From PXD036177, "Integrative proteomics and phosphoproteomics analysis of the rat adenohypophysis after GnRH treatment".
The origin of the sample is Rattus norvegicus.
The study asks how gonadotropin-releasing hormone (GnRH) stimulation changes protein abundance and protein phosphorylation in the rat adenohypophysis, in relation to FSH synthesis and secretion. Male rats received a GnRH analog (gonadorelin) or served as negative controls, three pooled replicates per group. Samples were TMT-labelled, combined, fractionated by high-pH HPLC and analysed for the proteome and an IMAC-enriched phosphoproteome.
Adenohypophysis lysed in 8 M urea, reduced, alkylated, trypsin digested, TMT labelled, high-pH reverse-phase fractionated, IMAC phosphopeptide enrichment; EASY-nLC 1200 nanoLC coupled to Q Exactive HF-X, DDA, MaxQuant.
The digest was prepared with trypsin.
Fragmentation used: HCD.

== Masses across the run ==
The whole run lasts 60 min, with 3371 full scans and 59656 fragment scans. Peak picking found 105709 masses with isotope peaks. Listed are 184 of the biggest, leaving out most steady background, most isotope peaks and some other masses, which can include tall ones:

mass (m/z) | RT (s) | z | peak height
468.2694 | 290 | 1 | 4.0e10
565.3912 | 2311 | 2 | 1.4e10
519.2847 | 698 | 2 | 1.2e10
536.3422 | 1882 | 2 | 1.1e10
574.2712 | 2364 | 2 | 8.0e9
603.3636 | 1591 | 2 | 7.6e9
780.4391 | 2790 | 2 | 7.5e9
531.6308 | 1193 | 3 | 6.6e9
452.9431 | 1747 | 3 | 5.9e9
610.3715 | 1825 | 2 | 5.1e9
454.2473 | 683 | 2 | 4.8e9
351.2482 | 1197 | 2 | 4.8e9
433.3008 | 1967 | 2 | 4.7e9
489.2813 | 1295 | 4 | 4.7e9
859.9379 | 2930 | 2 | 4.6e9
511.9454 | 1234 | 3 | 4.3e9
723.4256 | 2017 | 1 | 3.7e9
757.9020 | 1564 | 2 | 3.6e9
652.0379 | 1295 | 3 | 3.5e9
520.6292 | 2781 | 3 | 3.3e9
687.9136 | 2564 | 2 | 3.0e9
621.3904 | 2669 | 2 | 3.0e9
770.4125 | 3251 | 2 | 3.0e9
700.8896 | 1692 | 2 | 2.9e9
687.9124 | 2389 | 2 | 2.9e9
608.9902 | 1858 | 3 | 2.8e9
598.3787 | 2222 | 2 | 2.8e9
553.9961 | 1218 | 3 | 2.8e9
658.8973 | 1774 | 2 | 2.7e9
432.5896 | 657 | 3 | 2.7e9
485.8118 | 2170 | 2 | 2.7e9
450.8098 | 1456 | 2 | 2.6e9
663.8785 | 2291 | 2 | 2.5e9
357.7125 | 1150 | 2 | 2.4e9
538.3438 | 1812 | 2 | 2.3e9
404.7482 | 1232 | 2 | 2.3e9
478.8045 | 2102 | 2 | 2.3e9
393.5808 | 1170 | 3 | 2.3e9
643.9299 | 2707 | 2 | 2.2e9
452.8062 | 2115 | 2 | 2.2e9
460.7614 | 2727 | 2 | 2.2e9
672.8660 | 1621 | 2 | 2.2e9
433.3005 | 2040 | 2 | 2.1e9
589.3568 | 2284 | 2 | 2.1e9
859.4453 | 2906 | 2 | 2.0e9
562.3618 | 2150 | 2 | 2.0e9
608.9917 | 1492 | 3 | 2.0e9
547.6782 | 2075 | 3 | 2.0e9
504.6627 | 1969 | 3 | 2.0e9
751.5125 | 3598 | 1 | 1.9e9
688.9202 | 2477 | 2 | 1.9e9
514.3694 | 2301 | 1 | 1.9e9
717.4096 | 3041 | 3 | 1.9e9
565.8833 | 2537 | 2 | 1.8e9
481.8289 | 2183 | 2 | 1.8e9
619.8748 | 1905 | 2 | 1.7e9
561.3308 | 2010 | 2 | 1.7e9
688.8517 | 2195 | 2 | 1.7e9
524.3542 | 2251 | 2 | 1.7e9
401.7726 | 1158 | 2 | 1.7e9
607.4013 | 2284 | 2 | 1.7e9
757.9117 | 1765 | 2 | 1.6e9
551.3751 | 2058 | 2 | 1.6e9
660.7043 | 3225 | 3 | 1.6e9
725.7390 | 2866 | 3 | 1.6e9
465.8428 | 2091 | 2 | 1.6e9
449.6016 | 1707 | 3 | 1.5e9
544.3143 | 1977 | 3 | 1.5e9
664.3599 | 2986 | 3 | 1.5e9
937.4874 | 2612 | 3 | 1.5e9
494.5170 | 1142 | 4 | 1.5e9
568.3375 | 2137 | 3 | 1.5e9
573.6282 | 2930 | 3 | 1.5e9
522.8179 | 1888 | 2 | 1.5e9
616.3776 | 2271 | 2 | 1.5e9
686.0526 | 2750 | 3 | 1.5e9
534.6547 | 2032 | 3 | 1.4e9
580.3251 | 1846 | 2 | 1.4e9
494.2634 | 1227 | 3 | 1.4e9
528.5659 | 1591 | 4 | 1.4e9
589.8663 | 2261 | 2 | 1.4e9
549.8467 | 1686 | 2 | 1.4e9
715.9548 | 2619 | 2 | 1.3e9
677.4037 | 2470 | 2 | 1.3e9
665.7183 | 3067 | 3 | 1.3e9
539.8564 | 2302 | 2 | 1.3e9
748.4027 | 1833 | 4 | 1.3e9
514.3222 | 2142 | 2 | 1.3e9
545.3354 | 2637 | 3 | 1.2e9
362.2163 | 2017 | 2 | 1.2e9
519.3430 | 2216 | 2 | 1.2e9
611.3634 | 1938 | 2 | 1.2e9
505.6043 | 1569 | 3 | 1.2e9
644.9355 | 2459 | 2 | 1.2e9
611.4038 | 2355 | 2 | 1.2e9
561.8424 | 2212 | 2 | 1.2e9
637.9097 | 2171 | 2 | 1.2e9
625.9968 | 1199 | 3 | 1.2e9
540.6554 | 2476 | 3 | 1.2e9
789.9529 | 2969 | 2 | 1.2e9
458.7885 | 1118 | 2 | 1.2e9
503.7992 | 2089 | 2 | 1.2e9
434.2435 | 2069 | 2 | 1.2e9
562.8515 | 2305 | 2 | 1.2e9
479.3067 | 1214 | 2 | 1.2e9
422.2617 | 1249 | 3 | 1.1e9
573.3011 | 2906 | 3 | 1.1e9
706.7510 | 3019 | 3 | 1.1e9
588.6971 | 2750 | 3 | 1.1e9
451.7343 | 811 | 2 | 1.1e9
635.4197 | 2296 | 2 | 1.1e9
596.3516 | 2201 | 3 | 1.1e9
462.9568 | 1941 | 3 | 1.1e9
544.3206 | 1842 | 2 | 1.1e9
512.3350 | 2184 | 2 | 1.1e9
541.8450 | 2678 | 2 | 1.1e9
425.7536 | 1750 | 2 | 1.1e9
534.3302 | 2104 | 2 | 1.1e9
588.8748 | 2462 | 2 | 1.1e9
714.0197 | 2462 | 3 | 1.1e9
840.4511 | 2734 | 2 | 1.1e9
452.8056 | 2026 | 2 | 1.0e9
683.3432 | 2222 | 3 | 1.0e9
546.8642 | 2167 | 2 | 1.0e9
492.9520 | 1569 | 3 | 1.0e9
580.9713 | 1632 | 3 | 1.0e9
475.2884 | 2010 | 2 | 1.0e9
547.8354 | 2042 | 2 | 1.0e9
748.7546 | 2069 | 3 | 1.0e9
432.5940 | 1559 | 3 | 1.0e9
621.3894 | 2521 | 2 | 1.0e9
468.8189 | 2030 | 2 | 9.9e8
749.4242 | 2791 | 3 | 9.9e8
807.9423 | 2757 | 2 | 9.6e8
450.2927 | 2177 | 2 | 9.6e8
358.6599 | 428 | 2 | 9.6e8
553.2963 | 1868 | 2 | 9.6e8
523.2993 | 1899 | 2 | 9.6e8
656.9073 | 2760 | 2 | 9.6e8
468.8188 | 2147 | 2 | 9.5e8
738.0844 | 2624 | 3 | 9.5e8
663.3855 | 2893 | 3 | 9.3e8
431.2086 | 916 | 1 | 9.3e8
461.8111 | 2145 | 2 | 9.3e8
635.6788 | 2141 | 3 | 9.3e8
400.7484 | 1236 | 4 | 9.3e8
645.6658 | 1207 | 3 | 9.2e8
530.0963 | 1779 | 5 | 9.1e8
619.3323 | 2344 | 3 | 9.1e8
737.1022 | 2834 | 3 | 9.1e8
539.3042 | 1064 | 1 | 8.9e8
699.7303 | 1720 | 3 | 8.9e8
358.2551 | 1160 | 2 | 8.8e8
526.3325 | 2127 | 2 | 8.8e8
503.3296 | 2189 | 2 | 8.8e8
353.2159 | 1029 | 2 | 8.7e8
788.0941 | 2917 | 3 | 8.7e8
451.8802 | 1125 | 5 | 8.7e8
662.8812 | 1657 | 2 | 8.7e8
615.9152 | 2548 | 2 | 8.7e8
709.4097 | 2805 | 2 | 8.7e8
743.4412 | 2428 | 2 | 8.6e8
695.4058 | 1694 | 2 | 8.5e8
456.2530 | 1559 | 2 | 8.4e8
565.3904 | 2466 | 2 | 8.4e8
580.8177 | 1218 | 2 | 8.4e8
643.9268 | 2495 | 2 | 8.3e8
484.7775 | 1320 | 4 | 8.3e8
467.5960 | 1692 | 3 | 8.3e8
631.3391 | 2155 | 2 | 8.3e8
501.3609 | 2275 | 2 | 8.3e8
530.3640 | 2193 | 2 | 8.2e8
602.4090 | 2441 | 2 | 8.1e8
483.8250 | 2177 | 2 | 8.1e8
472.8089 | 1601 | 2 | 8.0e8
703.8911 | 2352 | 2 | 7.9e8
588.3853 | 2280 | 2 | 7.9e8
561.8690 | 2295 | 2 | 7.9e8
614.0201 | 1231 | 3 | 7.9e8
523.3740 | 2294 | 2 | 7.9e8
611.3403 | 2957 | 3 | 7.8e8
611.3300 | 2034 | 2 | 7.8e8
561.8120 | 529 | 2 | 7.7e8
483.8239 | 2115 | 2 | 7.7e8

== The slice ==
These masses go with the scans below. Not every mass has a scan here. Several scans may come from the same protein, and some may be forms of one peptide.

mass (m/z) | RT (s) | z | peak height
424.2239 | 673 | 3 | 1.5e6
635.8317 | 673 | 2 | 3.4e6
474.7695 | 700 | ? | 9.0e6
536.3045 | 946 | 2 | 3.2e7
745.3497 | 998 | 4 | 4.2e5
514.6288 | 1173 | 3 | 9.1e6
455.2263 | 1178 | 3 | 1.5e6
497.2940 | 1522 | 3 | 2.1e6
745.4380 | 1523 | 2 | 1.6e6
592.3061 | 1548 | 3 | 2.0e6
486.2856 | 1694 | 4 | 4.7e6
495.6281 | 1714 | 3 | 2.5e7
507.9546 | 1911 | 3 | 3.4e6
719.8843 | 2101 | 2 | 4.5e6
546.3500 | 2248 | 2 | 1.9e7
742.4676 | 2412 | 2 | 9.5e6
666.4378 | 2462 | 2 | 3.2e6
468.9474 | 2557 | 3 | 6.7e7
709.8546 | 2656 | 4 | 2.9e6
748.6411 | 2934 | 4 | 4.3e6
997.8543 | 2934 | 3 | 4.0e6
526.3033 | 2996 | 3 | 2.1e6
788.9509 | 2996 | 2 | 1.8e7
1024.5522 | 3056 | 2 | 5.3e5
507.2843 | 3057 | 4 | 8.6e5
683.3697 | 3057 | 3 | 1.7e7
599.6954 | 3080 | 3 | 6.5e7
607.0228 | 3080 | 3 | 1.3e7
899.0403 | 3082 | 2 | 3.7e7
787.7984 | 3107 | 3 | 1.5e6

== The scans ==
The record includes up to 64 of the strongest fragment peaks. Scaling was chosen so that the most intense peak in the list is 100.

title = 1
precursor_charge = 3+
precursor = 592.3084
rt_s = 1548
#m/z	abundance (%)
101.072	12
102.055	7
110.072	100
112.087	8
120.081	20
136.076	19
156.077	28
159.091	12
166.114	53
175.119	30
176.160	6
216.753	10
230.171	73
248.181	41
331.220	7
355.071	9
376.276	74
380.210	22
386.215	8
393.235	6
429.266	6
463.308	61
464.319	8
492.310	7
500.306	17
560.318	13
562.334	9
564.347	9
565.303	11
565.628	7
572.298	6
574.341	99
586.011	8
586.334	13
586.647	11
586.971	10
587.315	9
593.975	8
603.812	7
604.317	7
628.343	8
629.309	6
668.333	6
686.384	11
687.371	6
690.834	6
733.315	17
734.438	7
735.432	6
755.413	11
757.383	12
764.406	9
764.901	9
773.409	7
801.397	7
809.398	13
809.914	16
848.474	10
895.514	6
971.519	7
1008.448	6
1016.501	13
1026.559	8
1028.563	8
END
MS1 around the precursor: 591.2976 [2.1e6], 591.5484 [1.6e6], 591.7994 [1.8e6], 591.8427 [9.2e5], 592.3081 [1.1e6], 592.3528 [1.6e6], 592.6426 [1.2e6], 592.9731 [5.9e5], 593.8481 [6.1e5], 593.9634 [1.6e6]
Assignments: 175.119 y1, 331.220 y2, 166.114 y2++, 380.210 y6++, 429.266 b2, 500.306 b3, 686.384 b4, 773.409 b5, 1016.501 b7, 101.072 immonium Q, 102.055 immonium E, 112.087 immonium R-NH3, 159.091 immonium W, 230.171 intact tag
Likeliest peptide: (tmt)-AQAWSQDIAEDRR
Conf.: firm
Next best: n/a
Source protein: Cullin-7 (Cul7, D3ZEF4)

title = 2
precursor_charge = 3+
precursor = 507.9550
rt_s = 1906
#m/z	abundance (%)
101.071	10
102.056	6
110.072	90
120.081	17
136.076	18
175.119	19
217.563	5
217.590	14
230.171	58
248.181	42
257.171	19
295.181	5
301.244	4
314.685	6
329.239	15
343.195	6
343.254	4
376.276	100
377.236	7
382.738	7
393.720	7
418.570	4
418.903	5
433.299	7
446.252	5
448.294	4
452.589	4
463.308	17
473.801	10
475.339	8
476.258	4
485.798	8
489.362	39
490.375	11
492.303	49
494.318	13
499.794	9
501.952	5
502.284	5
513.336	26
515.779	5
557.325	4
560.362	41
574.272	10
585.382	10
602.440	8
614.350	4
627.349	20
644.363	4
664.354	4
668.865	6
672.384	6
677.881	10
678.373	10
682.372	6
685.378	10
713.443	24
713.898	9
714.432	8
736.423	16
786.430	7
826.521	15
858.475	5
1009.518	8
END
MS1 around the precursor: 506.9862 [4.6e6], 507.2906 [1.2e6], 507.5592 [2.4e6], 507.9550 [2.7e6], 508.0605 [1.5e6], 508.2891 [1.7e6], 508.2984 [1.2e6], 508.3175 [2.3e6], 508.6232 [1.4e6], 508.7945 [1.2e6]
Assignments: 376.276 y1, 513.336 y2, 257.171 y2++, 314.685 y3++, 685.378 y4, 343.195 y4++, 786.430 y5, 393.720 y5++, 515.779 y7++, 329.239 b1, 492.303 b2, 736.423 b4, 1009.518 b7, 301.244 a1, 501.952 parent-H2O+++, 502.284 parent-NH3+++, 110.072 immonium H, 120.081 immonium F, 136.076 immonium Y, 230.171 intact tag
Likeliest peptide: (tmt)-VYPFTGDHK(tmt)
Conf.: firm
Next best: n/a
Source protein: ATP-citrate synthase (Acly, P16638)

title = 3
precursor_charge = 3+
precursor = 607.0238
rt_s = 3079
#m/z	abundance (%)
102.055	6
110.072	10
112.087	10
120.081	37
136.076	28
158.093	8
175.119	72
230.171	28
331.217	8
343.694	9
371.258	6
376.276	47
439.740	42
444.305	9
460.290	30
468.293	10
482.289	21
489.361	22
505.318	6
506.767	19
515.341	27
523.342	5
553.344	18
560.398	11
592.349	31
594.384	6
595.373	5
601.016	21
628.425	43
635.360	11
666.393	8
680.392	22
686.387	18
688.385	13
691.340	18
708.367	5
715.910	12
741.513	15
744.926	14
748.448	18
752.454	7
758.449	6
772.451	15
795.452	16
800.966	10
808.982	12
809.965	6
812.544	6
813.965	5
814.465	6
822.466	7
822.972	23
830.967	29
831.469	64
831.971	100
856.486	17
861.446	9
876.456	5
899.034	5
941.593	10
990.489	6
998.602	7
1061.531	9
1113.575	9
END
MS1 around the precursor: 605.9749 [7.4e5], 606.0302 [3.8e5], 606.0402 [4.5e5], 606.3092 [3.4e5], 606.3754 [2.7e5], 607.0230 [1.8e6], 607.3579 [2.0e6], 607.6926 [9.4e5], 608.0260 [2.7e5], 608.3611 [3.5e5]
Assignments: no assignments
Likeliest peptide: unassigned

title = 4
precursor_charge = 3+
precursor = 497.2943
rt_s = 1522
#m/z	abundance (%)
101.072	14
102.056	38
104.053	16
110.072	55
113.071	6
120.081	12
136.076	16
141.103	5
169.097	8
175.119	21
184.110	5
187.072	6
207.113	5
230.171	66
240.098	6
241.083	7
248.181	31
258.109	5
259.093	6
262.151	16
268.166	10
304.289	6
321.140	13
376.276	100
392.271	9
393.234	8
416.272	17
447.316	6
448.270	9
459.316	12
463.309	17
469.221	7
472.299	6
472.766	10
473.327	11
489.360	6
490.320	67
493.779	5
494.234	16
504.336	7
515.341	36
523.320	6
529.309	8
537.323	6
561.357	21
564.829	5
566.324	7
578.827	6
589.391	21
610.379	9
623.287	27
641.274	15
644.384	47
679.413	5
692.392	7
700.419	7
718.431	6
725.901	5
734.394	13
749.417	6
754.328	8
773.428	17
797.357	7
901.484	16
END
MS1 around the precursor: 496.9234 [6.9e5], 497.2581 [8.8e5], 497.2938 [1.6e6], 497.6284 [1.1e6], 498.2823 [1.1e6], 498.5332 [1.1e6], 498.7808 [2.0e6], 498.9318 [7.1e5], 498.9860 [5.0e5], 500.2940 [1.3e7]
Assignments: 376.276 y1, 490.320 y2, 589.391 y3, 416.272 b2, 515.341 b3, 644.384 b4, 773.428 b5, 901.484 b6, 700.419 y4-NH3, 578.827 y8-NH3++, 101.072 immonium Q, 102.056 immonium E, 230.171 intact tag
Likeliest peptide: (tmt)-SVVEEQVNK(tmt)
Conf.: firm
Next best: n/a
Source protein: Cullin-7 (Cul7, D3ZEF4)

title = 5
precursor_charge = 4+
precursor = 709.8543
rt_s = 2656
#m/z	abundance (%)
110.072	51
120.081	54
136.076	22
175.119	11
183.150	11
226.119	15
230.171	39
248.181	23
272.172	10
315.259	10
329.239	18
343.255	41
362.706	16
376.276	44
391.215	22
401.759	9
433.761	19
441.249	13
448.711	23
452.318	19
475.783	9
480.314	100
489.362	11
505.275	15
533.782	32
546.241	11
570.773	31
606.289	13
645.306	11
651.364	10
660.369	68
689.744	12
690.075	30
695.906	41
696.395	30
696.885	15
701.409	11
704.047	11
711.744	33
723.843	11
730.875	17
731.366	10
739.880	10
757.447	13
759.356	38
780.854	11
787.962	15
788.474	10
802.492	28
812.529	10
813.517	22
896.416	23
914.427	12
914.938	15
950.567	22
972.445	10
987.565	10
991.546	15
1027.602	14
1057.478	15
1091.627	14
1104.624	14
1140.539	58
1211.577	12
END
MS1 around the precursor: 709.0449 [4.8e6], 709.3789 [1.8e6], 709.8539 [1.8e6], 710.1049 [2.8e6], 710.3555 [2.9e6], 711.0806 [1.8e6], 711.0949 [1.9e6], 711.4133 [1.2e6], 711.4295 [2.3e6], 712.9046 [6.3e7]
Assignments: 175.119 y1, 272.172 y2, 546.241 y4, 759.356 y6, 896.416 y7, 448.711 y7++, 1140.539 y9, 570.773 y9++, 1211.577 y10, 606.289 y10++, 780.854 y13++, 914.427 y16++, 343.255 b1, 480.314 b2, 362.706 b4++, 391.215 b5++, 505.275 b7++, 533.782 b8++, 739.880 b12++, 731.366 b18+++, 730.875 b12-H2O++, 315.259 a1, 452.318 a2, 110.072 immonium H, 120.081 immonium F, 230.171 intact tag
Likeliest peptide: (tmt)-LHPM(ox)GIDGPIDSFAPFHNVNC(cam)PR
Conf.: firm
Next best: n/a
Source protein: Cleavage and polyadenylation specificity factor subunit 1 (Cpsf1_predicted, A6HSB1)

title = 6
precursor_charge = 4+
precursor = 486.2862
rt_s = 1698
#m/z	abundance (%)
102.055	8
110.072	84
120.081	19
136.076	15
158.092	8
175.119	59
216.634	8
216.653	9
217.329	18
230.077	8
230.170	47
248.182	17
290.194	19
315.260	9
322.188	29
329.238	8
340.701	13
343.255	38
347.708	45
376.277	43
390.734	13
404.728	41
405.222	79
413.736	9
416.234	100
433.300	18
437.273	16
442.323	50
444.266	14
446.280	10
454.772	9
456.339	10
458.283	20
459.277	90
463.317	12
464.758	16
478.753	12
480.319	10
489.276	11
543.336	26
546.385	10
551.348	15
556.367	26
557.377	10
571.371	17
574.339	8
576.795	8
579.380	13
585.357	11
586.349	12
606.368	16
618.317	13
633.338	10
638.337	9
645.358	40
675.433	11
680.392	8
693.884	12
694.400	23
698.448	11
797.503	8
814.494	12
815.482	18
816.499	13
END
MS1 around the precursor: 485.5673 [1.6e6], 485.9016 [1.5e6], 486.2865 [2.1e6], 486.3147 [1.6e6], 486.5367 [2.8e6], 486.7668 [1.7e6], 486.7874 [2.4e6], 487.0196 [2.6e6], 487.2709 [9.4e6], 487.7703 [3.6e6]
Assignments: 175.119 y1, 489.276 y4, 618.317 y5, 645.358 y11++, 693.884 y12++, 343.255 b1, 442.323 b2, 556.367 b3, 606.368 b9++, 158.092 y1-NH3, 315.260 a1, 102.055 immonium E, 110.072 immonium H, 230.170 intact tag
Likeliest peptide: (tmt)-LVNPPARPHLENSLR
Conf.: firm
Next best: n/a
Source protein: F-box protein 10 (Fbxo10, A0ABK0LMG6)

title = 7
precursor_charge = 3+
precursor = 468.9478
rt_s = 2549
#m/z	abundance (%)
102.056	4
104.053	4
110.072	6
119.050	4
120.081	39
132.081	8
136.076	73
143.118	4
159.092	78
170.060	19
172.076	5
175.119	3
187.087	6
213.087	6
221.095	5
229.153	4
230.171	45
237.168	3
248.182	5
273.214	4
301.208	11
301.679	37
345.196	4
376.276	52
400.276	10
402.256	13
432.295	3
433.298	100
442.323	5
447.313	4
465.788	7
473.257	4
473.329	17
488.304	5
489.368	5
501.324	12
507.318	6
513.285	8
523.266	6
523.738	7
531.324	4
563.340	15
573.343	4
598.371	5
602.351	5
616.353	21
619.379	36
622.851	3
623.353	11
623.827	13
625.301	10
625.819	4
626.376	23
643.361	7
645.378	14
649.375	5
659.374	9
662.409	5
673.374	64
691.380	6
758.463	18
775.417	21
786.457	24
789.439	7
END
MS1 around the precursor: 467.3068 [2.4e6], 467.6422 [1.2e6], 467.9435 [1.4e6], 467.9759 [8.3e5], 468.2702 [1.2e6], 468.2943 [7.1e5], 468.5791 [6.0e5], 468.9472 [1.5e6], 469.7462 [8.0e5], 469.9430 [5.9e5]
Assignments: 376.276 y1, 433.298 y2, 619.379 y3, 301.208 b1, 786.457 b6, 602.351 y3-NH3, 301.679 y3-NH3++, 345.196 y4-NH3++, 273.214 a1, 758.463 a6, 159.092 immonium W, 230.171 intact tag
Likeliest peptide: (tmt)-ALTSPSWGK(tmt)
Conf.: speculative
Next best: n/a
Source protein: MN1 proto-oncogene, transcriptional regulator (Mn1, D4AAP6), if the peptide is right

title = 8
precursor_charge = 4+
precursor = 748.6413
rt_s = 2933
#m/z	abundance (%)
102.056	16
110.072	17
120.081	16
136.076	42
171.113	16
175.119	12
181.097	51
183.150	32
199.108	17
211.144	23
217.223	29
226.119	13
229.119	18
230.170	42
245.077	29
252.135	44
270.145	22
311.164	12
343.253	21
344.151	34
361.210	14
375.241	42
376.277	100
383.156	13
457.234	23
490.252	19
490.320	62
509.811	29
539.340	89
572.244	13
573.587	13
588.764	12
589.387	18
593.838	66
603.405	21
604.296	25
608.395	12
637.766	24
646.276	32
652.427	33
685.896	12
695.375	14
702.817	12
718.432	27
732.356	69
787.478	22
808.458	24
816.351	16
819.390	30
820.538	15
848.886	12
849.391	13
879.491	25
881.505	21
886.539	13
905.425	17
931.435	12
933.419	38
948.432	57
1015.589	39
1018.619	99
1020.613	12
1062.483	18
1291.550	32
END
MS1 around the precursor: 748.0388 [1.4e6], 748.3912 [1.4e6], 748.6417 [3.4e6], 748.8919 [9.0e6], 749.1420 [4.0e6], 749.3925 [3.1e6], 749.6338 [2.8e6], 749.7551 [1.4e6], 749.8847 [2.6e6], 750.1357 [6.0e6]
Assignments: 376.277 y1, 539.340 y2, 652.427 y3, 375.241 y4++, 1018.619 y7, 509.811 y7++, 361.210 b1, 490.252 b2, 604.296 b3, 732.356 b4, 819.390 b5, 948.432 b6, 1062.483 b7, 1291.550 b9, 252.135 int PTA-H2O, 270.145 int PTA, 457.234 int IDEV, 102.056 immonium E, 136.076 immonium Y, 230.170 intact tag
Likeliest peptide: (tmt)-MENQSENNDIDEVIIPTAPLYK(tmt)
Conf.: firm
Next best: n/a
Source protein: Tumor susceptibility gene 101 protein (Tsg101, Q6IRE4)

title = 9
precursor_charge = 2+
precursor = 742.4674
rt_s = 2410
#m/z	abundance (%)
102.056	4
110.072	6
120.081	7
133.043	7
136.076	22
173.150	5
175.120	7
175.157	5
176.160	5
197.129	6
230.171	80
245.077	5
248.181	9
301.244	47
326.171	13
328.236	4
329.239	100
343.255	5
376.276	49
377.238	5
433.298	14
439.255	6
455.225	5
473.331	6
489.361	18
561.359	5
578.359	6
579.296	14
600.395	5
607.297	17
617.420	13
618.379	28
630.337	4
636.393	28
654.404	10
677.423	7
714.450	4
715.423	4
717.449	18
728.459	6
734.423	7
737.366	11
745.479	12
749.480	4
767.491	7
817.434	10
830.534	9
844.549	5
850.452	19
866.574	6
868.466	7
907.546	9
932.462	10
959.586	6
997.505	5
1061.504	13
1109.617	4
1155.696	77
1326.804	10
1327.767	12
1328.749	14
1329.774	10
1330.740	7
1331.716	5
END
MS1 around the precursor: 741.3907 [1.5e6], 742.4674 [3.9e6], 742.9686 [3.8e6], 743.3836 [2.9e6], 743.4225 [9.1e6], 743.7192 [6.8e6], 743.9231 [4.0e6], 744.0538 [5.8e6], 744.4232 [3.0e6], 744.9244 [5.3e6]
Assignments: 376.276 y1, 433.298 y2, 561.359 y3, 618.379 y4, 717.449 y5, 830.534 y6, 1155.696 y9, 329.239 b1, 654.404 b4, 767.491 b5, 636.393 b4-H2O, 749.480 b5-H2O, 301.244 a1, 197.129 int PV, 326.171 int PVE, 439.255 int PVEI, 102.056 immonium E, 230.171 intact tag
Likeliest peptide: (tmt)-VPVEIVGQGK(tmt)
Conf.: firm
Next best: n/a
Source protein: F-box protein 10 (Fbxo10, A0ABK0LMG6)

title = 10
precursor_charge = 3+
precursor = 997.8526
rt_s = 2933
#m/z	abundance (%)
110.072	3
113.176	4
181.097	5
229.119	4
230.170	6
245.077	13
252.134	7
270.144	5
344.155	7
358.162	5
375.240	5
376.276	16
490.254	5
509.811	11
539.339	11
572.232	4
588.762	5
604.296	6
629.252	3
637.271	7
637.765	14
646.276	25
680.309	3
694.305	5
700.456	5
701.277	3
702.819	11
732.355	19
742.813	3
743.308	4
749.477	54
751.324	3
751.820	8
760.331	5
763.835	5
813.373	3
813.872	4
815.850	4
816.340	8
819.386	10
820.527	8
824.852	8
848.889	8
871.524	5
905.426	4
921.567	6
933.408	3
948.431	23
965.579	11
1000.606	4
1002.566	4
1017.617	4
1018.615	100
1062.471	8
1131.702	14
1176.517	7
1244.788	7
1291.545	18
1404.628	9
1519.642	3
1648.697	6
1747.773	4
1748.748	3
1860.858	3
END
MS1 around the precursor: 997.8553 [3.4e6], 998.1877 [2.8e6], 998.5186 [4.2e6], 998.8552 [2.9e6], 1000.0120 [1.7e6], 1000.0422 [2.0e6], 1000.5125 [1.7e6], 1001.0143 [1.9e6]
The same neutral mass as scan 8, at another charge and at about the same time. Recurring here: that scan's b6, b7, b9, y1, y2, y4++, y7 and y7++.
Assignments: 376.276 y1, 539.339 y2, 749.477 y4, 375.240 y4++, 921.567 y6, 1018.615 y7, 509.811 y7++, 1131.702 y8, 1244.788 y9, 490.254 b2, 604.296 b3, 732.355 b4, 819.386 b5, 948.431 b6, 1062.471 b7, 1176.517 b8, 1291.545 b9, 1404.628 b10, 1648.697 b12, 1747.773 b13, 1860.858 b14, 1000.606 y7-H2O, 229.119 int DI, 245.077 int DE, 252.134 int PTA-H2O, 270.144 int PTA, 358.162 int IDE, 230.170 intact tag
Likeliest peptide: (tmt)-MENQSENNDIDEVIIPTAPLYK(tmt)
Conf.: firm
Next best: n/a
Source protein: Tumor susceptibility gene 101 protein (Tsg101, Q6IRE4)

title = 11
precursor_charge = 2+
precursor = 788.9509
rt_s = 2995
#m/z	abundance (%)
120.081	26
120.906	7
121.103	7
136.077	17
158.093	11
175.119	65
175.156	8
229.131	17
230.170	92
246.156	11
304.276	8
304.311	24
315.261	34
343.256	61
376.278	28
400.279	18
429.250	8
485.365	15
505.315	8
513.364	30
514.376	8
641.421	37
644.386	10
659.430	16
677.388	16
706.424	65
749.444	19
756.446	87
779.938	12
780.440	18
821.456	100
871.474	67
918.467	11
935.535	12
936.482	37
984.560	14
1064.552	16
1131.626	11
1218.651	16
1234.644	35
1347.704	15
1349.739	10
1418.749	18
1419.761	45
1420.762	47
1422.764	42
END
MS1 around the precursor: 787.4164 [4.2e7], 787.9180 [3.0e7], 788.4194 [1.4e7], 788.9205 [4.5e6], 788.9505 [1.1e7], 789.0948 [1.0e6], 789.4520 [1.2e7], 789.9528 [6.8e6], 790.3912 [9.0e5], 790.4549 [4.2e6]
Assignments: 175.119 y1, 246.156 y2, 706.424 y6, 821.456 y7, 936.482 y8, 1064.552 y9, 1234.644 y11, 343.256 b1, 400.279 b2, 513.364 b3, 641.421 b4, 756.446 b5, 871.474 b6, 984.560 b7, 1131.626 b8, 1218.651 b9, 158.093 y1-NH3, 229.131 y2-NH3, 429.250 y4-NH3, 918.467 y8-H2O, 315.261 a1, 485.365 a3, 779.938 parent-H2O++, 780.440 parent-NH3++, 120.081 immonium F, 230.170 intact tag
Likeliest peptide: (tmt)-LGLQN(deam)DLFSLAR
Conf.: firm
Next best: n/a
Source protein: Aminopeptidase (Npepps, F1M9V7)

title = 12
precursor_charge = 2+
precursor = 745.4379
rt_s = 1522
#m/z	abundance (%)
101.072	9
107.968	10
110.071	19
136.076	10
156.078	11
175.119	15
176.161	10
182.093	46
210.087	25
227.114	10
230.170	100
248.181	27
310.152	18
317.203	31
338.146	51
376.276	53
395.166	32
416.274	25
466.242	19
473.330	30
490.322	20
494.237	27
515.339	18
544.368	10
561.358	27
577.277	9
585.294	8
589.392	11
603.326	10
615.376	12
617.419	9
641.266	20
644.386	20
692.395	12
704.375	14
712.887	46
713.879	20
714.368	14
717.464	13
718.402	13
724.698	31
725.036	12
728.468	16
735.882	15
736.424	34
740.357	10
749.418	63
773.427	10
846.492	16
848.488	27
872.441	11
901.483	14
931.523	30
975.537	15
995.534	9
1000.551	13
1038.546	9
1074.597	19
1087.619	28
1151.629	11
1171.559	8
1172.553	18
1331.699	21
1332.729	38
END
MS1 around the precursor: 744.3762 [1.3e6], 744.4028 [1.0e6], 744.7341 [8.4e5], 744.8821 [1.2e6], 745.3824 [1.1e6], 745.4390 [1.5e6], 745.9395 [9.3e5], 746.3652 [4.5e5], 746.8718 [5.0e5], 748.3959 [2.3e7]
Same neutral mass as scan 4, at another charge and at about the same time. The peaks in common include that scan's b2, b3, b4, b5, b6, y1, y2 and y3.
Assignments: 376.276 y1, 490.322 y2, 589.392 y3, 846.492 y5, 975.537 y6, 1074.597 y7, 317.203 b1, 416.274 b2, 515.339 b3, 644.386 b4, 773.427 b5, 901.483 b6, 1000.551 b7, 736.424 parent-H2O++, 101.072 immonium Q, 230.170 intact tag
Likeliest peptide: (tmt)-SVVEEQVNK(tmt)
Conf.: firm
Next best: n/a
Source protein: Cullin-7 (Cul7, D3ZEF4)

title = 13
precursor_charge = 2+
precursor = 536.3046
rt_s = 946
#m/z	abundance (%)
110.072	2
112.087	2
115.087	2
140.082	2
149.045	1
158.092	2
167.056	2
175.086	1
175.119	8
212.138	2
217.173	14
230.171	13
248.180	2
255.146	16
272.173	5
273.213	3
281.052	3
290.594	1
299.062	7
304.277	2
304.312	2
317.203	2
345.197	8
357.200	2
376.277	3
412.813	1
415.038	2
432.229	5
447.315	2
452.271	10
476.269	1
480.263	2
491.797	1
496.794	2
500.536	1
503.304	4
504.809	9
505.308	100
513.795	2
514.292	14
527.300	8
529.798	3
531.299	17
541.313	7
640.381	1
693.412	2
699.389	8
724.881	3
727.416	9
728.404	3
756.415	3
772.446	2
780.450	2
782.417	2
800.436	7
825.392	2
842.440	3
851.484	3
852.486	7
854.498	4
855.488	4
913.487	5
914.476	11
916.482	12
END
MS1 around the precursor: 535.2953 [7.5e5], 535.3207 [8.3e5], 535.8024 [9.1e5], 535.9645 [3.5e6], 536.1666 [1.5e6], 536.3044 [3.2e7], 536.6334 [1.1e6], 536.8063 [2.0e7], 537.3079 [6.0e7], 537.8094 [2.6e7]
Assignments: 175.119 y1, 272.173 y2, 541.313 y5, 640.381 y6, 727.416 y7, 345.197 b1, 432.229 b2, 531.299 b3, 699.389 b5, 800.436 b6, 158.092 y1-NH3, 255.146 y2-NH3, 782.417 b6-H2O, 317.203 a1, 503.304 a3, 772.446 a6, 527.300 parent-H2O++, 112.087 immonium R-NH3, 230.171 intact tag
Likeliest peptide: (tmt)-DSVPATPR
Conf.: firm
Next best: n/a
Source protein: Isoaspartyl peptidase/L-asparaginase (Asrgl1, Q8VI04)

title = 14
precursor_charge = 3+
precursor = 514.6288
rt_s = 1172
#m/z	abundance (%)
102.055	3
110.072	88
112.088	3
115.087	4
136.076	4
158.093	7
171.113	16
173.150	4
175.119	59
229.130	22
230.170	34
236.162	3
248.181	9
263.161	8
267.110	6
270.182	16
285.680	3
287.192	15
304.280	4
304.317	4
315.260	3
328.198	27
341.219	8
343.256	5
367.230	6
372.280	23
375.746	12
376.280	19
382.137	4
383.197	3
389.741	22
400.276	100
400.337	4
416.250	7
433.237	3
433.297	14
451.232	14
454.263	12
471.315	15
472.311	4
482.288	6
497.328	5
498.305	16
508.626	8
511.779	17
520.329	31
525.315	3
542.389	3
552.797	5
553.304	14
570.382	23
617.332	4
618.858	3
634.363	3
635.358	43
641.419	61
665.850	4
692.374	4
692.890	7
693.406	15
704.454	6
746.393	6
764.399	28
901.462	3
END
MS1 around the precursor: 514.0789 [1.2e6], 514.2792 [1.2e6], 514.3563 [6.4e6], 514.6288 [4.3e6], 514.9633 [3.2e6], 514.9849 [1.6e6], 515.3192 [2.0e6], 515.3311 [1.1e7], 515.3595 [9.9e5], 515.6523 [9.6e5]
Assignments: 376.280 y1, 433.297 y2, 520.329 y3, 635.358 y4, 764.399 y5, 901.462 y6, 451.232 y6++, 343.256 b1, 471.315 b2, 570.382 b3, 641.419 b4, 389.741 b5++, 454.263 b6++, 511.779 b7++, 746.393 y5-H2O, 315.260 a1, 542.389 a3, 508.626 parent-H2O+++, 171.113 int VA, 267.110 int HE, 382.137 int HED, 102.055 immonium E, 110.072 immonium H, 230.170 intact tag
Likeliest peptide: (tmt)-IQVAHEDSGK(tmt)
Conf.: firm
Next best: n/a
Source protein: Cullin-7 (Cul7, D3ZEF4)

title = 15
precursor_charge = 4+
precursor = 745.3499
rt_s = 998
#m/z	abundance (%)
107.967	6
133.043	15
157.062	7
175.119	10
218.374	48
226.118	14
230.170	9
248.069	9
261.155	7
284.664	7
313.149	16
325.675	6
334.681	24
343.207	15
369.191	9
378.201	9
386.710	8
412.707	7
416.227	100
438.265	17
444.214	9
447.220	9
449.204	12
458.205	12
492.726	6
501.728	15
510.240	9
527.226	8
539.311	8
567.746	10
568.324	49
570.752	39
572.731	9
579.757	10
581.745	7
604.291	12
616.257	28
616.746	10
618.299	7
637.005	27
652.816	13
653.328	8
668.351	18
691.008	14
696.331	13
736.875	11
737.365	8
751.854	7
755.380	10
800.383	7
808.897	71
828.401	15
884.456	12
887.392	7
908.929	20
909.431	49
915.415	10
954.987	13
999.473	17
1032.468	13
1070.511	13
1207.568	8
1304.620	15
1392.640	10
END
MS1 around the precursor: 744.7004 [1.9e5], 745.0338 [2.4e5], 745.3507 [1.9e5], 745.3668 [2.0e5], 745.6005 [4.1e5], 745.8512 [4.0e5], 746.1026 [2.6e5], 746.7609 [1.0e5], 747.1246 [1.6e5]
Assignments: 175.119 y1, 343.207 y3, 568.324 y6, 284.664 y6++, 884.456 y9, 999.473 y10, 1070.511 y11, 1207.568 y12, 604.291 y12++, 1304.620 y13, 652.816 y13++, 696.331 y14++, 808.897 y16++, 908.929 y18++, 1032.468 y20++, 438.265 b2, 539.311 b3, 668.351 b4, 334.681 b4++, 755.380 b5, 378.201 b5++, 915.415 b6, 458.205 b6++, 501.728 b7++, 581.745 b8++, 751.854 y15-NH3++, 800.383 y16-NH3++, 261.155 b3-H2O++, 325.675 b4-H2O++, 737.365 b5-H2O, 369.191 b5-H2O++, 449.204 b6-H2O++, 492.726 b7-H2O++, 572.731 b8-H2O++, 616.257 b9-H2O++, 226.118 int PQ, 248.069 int SC(cam), 313.149 int PQS, 618.299 int PQSPHA, 133.043 immonium C(cam), 230.170 intact tag
Likeliest peptide: (tmt)-AHTESC(cam)SC(cam)SLPQSPHADNTTPGAPAR
Conf.: firm
Next best: n/a
Source protein: cGMP-binding cGMP specific phosphodiesterase (PDE5A1, Q9QYT6)

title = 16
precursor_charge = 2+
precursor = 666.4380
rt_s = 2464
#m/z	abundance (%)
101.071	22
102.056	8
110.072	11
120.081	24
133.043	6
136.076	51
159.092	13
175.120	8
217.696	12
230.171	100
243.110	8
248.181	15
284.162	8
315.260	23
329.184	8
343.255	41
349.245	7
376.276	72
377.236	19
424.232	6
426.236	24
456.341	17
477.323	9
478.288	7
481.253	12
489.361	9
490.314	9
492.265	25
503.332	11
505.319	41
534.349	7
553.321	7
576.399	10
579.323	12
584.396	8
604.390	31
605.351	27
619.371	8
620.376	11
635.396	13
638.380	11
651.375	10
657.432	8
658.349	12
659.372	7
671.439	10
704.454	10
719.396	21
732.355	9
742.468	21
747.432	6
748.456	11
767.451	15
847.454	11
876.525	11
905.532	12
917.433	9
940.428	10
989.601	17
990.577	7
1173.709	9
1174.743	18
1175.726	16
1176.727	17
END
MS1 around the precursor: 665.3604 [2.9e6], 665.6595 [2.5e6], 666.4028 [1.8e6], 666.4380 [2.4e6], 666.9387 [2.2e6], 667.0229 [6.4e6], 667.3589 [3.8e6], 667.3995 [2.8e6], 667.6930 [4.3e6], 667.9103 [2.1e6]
Assignments: 376.276 y1, 477.323 y2, 534.349 y3, 635.396 y4, 876.525 y6, 989.601 y7, 343.255 b1, 456.341 b2, 584.396 b3, 315.260 a1, 657.432 parent-H2O++, 101.071 immonium Q, 230.171 intact tag
Likeliest peptide: (tmt)-IIQLTGTK(tmt)
Conf.: firm
Next best: n/a
Source protein: Aldehyde oxidase 3 (Aox3, Q5QE80)
Further peaks fit a co-eluting peptide: (tmt)-DFINQQADAYVEK(tmt) [z=3] - 492.265 b2, 505.319 y2, 604.390 y3, 605.351 b3, 719.396 b4, 767.451 y4, 847.454 b5

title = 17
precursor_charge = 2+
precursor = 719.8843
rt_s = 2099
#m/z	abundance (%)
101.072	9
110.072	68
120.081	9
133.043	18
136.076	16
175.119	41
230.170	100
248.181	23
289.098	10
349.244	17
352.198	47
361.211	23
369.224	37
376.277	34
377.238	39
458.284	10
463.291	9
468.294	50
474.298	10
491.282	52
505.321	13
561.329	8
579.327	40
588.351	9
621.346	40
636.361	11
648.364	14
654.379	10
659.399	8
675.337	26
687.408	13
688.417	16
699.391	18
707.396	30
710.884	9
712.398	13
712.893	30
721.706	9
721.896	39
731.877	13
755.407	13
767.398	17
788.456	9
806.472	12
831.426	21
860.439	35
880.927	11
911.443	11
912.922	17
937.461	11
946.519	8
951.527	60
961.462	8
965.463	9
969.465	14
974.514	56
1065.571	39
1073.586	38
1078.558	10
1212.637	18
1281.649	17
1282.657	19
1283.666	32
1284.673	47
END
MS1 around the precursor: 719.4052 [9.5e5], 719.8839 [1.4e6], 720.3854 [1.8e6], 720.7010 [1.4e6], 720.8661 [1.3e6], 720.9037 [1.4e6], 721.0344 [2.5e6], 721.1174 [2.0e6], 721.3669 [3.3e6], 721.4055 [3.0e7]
Assignments: 175.119 y1, 579.327 y4, 965.463 y8, 1078.558 y9, 361.211 b1, 474.298 b2, 561.329 b3, 648.364 b4, 860.439 b6, 710.884 parent-H2O++, 101.072 immonium Q, 136.076 immonium Y, 230.170 intact tag
Likeliest peptide: (tmt)-MLSSPDYQIR
Conf.: fair
Next best: n/a
Source protein: Cullin-7 (Cul7, D3ZEF4), if the peptide is right

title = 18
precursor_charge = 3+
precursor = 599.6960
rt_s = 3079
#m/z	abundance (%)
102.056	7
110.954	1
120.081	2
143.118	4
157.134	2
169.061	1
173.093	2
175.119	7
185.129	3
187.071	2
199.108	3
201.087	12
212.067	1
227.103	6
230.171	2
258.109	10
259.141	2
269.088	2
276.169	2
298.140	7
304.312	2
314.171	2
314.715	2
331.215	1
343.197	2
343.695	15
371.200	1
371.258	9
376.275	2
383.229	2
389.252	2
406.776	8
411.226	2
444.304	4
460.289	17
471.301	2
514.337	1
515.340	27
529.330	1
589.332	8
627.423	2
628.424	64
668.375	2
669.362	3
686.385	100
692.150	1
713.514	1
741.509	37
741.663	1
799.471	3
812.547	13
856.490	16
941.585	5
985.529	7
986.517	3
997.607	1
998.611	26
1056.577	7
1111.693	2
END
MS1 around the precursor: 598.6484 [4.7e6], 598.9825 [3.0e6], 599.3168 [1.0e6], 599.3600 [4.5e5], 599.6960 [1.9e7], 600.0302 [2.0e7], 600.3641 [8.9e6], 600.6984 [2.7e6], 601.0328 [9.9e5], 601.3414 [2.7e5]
Assignments: 175.119 y1, 276.169 y2, 389.252 y3, 460.289 y4, 589.332 y5, 686.385 y6, 343.695 y6++, 799.471 y7, 856.490 y8, 985.529 y9, 1056.577 y10, 331.215 b1, 444.304 b2, 515.340 b3, 628.424 b4, 741.509 b5, 812.547 b6, 941.585 b7, 998.611 b8, 1111.693 b9, 259.141 y2-NH3, 668.375 y6-H2O, 669.362 y6-NH3, 713.514 a5, 157.134 int IA-CO, 169.061 int EG-H2O, 173.093 int AE-CO, 185.129 int IA, 187.071 int EG, 199.108 int PE-CO, 201.087 int AE, 227.103 int PE, 258.109 int AEG, 298.140 int PEA, 314.171 int IAE, 411.226 int IPEA, 102.056 immonium E, 230.171 intact tag
Likeliest peptide: (tmt)-TIAIIAEGIPEALTR
Conf.: good
Next best: (tmt)-TLAIIAEGIPEALTR [speculative]
These differ only by I and L, which have the same mass.
Source protein: ATP-citrate synthase (Acly, P16638)

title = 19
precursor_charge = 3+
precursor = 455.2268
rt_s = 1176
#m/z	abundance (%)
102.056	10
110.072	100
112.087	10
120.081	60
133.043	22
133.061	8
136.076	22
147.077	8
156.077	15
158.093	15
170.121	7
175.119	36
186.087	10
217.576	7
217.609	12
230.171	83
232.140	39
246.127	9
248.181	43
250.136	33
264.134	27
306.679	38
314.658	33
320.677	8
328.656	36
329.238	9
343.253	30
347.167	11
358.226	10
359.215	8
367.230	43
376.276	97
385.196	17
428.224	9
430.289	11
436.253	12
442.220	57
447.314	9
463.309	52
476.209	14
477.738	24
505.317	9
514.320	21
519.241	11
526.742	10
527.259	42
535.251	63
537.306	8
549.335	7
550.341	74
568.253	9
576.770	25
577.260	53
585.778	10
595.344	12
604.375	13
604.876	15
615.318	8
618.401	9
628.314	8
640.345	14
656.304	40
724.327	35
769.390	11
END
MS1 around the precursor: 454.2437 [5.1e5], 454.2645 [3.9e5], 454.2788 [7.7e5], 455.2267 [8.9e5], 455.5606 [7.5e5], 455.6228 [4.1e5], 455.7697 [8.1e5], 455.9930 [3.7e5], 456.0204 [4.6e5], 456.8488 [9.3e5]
Assignments: 175.119 y1, 232.140 y2, 347.167 y3, 476.209 y4, 577.260 y5, 724.327 y6, 367.230 b1, 527.259 b2, 264.134 b2++, 640.345 b3, 320.677 b3++, 158.093 y1-NH3, 102.056 immonium E, 110.072 immonium H, 112.087 immonium R-NH3, 120.081 immonium F, 133.043 immonium C(cam), 230.171 intact tag
Likeliest peptide: (tmt)-HC(cam)IFTEDGR
Conf.: firm
Next best: n/a
Source protein: Pyridine nucleotide-disulfide oxidoreductase domain-containing protein 1 (Pyroxd1, Q68FS6)

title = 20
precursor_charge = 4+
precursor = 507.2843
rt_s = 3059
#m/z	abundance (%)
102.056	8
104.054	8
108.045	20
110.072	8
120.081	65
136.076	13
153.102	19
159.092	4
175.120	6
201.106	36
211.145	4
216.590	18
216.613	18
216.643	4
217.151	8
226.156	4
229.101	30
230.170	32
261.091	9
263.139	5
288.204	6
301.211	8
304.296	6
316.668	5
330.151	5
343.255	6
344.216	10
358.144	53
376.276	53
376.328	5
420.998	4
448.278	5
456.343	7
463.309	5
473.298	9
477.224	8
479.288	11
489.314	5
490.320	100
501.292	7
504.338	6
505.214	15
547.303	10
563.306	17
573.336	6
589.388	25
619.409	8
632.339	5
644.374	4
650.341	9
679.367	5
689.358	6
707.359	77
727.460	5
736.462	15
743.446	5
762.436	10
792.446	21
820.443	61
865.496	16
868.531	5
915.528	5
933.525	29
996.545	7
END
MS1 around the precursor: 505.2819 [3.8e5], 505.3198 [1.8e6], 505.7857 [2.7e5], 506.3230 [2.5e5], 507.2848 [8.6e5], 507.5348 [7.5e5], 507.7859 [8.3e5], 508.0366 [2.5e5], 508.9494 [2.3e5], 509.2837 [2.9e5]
Assignments: 376.276 y1, 490.320 y2, 589.388 y3, 736.462 y4, 865.496 y5, 996.545 y6, 547.303 y7++, 301.211 b1, 448.278 b2, 563.306 b3, 650.341 b4, 707.359 b5, 820.443 b6, 933.525 b7, 473.298 y2-NH3, 689.358 b5-H2O, 915.528 b7-H2O, 679.367 a5, 792.446 a6, 201.106 int PM-CO, 211.145 int IP, 229.101 int PM, 261.091 int ME, 358.144 int PME, 505.214 int PMEF, 102.056 immonium E, 104.054 immonium M, 120.081 immonium F, 230.170 intact tag
Likeliest peptide: (tmt)-AFDSGIIPMEFVNK(tmt)
Conf.: firm
Next best: n/a
Source protein: ATP-citrate synthase (Acly, P16638)

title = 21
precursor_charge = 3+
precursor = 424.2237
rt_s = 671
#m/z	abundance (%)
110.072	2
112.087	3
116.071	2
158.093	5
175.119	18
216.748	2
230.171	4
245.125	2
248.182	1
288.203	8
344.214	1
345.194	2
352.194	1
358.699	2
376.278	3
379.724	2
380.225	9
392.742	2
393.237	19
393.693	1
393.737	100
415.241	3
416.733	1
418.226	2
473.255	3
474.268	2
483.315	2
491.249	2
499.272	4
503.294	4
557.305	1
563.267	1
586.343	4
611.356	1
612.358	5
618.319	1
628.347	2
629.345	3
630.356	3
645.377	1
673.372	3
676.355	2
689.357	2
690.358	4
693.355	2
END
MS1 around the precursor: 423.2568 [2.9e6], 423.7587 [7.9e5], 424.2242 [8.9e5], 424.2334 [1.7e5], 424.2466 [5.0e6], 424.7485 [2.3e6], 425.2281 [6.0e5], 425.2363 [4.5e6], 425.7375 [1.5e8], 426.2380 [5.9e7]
Assignments: 376.278 y1, 344.214 b1, 491.249 b2, 645.377 y4-CH4SO, 418.226 parent-H2O+++, 230.171 intact tag
Likeliest peptide: (tmt)-NM(ox)ADAM(ox)K(tmt)
Conf.: good
Next best: n/a
Source protein: ATP-citrate synthase (Acly, P16638)

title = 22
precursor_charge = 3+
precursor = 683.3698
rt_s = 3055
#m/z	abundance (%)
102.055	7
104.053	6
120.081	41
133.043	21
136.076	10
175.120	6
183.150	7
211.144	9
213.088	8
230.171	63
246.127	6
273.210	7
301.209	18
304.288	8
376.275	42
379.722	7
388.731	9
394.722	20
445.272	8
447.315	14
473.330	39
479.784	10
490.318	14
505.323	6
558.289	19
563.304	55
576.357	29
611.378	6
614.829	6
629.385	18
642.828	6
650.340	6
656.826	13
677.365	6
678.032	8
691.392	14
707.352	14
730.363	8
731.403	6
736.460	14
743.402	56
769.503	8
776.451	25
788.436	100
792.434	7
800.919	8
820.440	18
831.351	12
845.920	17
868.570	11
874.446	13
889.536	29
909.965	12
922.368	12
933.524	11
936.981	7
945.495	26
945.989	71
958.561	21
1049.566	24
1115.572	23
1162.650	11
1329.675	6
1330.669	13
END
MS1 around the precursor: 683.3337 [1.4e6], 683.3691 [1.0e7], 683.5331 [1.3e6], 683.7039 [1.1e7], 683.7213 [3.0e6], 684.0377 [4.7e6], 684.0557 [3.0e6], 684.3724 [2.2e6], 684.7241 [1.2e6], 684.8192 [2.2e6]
Against scan 20, this peptide measures about 21.98 Da heavier. The peaks in common include that scan's b3, b4, b5, b6, b7, y1, y2 and y4. Moved by the same mass, divided by the ion's charge: that scan's y7++ to 558.289.
Assignments: 376.275 y1, 490.318 y2, 736.460 y4, 1115.572 y7, 558.289 y7++, 614.829 y8++, 743.402 y11++, 800.919 y12++, 874.446 y13++, 301.209 b1, 563.304 b3, 650.340 b4, 707.352 b5, 820.440 b6, 933.524 b7, 273.210 a1, 677.365 parent-H2O+++, 104.053 immonium M, 120.081 immonium F, 230.171 intact tag
Likeliest peptide: (tmt)-AFDSGIIPMEFVNK(tmt) with a sodium ion in place of a proton (+21.982 Da) (unlocalised)
Conf.: good
Next best: n/a
Source protein: ATP-citrate synthase (Acly, P16638)

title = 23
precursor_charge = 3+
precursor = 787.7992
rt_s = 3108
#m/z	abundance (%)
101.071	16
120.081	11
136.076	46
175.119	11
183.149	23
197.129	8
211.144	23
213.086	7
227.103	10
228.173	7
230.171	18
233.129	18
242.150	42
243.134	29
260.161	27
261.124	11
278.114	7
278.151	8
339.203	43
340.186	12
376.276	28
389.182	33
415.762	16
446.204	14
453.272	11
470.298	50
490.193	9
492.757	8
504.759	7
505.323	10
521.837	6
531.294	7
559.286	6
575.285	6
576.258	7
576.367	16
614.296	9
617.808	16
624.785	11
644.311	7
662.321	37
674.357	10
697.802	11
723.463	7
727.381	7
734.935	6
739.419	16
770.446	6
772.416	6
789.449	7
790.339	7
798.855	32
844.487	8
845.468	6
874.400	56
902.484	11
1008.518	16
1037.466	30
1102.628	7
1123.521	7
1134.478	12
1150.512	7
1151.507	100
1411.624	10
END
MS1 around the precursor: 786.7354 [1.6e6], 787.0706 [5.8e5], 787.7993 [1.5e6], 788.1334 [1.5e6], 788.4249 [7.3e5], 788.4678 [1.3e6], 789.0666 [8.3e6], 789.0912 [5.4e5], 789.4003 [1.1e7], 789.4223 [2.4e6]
Assignments: 175.119 y1, 844.487 y8, 415.762 b4++, 521.837 b6++, 770.446 y7-NH3, 230.171 intact tag
Likeliest peptide: (tmt)-AGK(tmt)DLVSSLTSGLLTIGDR
Conf.: tentative
Next best: n/a
Source protein: ATP-citrate synthase (Acly, P16638), if the peptide is right

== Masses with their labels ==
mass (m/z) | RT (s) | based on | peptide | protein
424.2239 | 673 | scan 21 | (tmt)-NM(ox)ADAM(ox)K(tmt) | Acly
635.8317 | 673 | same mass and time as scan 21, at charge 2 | (tmt)-NM(ox)ADAM(ox)K(tmt) | Acly
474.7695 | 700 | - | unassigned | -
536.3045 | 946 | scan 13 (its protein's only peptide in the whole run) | (tmt)-DSVPATPR | Asrgl1 (rests on one peptide)
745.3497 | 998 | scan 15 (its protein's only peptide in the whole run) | (tmt)-AHTESC(cam)SC(cam)SLPQSPHADNTTPGAPAR | PDE5A1 (rests on one peptide)
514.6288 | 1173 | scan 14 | (tmt)-IQVAHEDSGK(tmt) | Cul7
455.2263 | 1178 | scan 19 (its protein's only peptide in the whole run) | (tmt)-HC(cam)IFTEDGR | Pyroxd1 (rests on one peptide)
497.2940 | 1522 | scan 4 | (tmt)-SVVEEQVNK(tmt) | Cul7
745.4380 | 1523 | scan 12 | (tmt)-SVVEEQVNK(tmt) | Cul7
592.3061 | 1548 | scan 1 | (tmt)-AQAWSQDIAEDRR | Cul7
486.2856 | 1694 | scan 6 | (tmt)-LVNPPARPHLENSLR | Fbxo10
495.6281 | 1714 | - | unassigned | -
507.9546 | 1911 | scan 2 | (tmt)-VYPFTGDHK(tmt) | Acly
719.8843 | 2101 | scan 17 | (tmt)-MLSSPDYQIR (uncertain) | Cul7, if the peptide is right
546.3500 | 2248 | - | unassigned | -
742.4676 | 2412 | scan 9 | (tmt)-VPVEIVGQGK(tmt) | Fbxo10
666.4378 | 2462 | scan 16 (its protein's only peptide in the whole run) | (tmt)-IIQLTGTK(tmt) | Aox3 (rests on one peptide)
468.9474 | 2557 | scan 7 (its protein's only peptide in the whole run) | (tmt)-ALTSPSWGK(tmt) (only a guess) | Mn1, if the peptide is right (rests on one peptide)
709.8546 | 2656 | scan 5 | (tmt)-LHPM(ox)GIDGPIDSFAPFHNVNC(cam)PR | Cleavage and polyadenylation specificity factor subunit 1 (A6HSB1)
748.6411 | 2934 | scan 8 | (tmt)-MENQSENNDIDEVIIPTAPLYK(tmt) | Tsg101
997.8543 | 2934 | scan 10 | (tmt)-MENQSENNDIDEVIIPTAPLYK(tmt) | Tsg101
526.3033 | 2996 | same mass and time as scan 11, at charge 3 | (tmt)-LGLQN(deam)DLFSLAR | Npepps
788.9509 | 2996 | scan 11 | (tmt)-LGLQN(deam)DLFSLAR | Npepps
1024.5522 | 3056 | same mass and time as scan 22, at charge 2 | (tmt)-AFDSGIIPMEFVNK(tmt), carrying a sodium ion in place of a proton (+21.982 Da) at an undetermined site | Acly
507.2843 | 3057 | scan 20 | (tmt)-AFDSGIIPMEFVNK(tmt) | Acly
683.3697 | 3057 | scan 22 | (tmt)-AFDSGIIPMEFVNK(tmt) with a sodium ion in place of a proton (+21.982 Da); the site is not settled | Acly
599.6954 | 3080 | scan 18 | (tmt)-TIAIIAEGIPEALTR | Acly
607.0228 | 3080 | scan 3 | unassigned | -
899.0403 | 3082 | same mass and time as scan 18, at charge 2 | (tmt)-TIAIIAEGIPEALTR | Acly
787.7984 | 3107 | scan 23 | (tmt)-AGK(tmt)DLVSSLTSGLLTIGDR (uncertain) | Acly, if the peptide is right

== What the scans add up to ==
- Scans 1, 4, 12 and 14: 3 peptides of Cullin-7 (Cul7, D3ZEF4). These scans cover residues 970-982, 1126-1134 and 1317-1326 of its 1692 residues. Scan 17 may belong here too.
- Scans 2, 18, 20, 21 and 22: 4 peptides of ATP-citrate synthase (Acly, P16638). These scans cover residues 529-537, 554-560, 592-606 and 948-961 of its 1100 residues. Scan 23 may belong here too.
- Scans 6 and 9: 2 peptides of F-box protein 10 (Fbxo10, A0ABK0LMG6). These scans cover residues 183-192 and 931-945 of its 982 residues.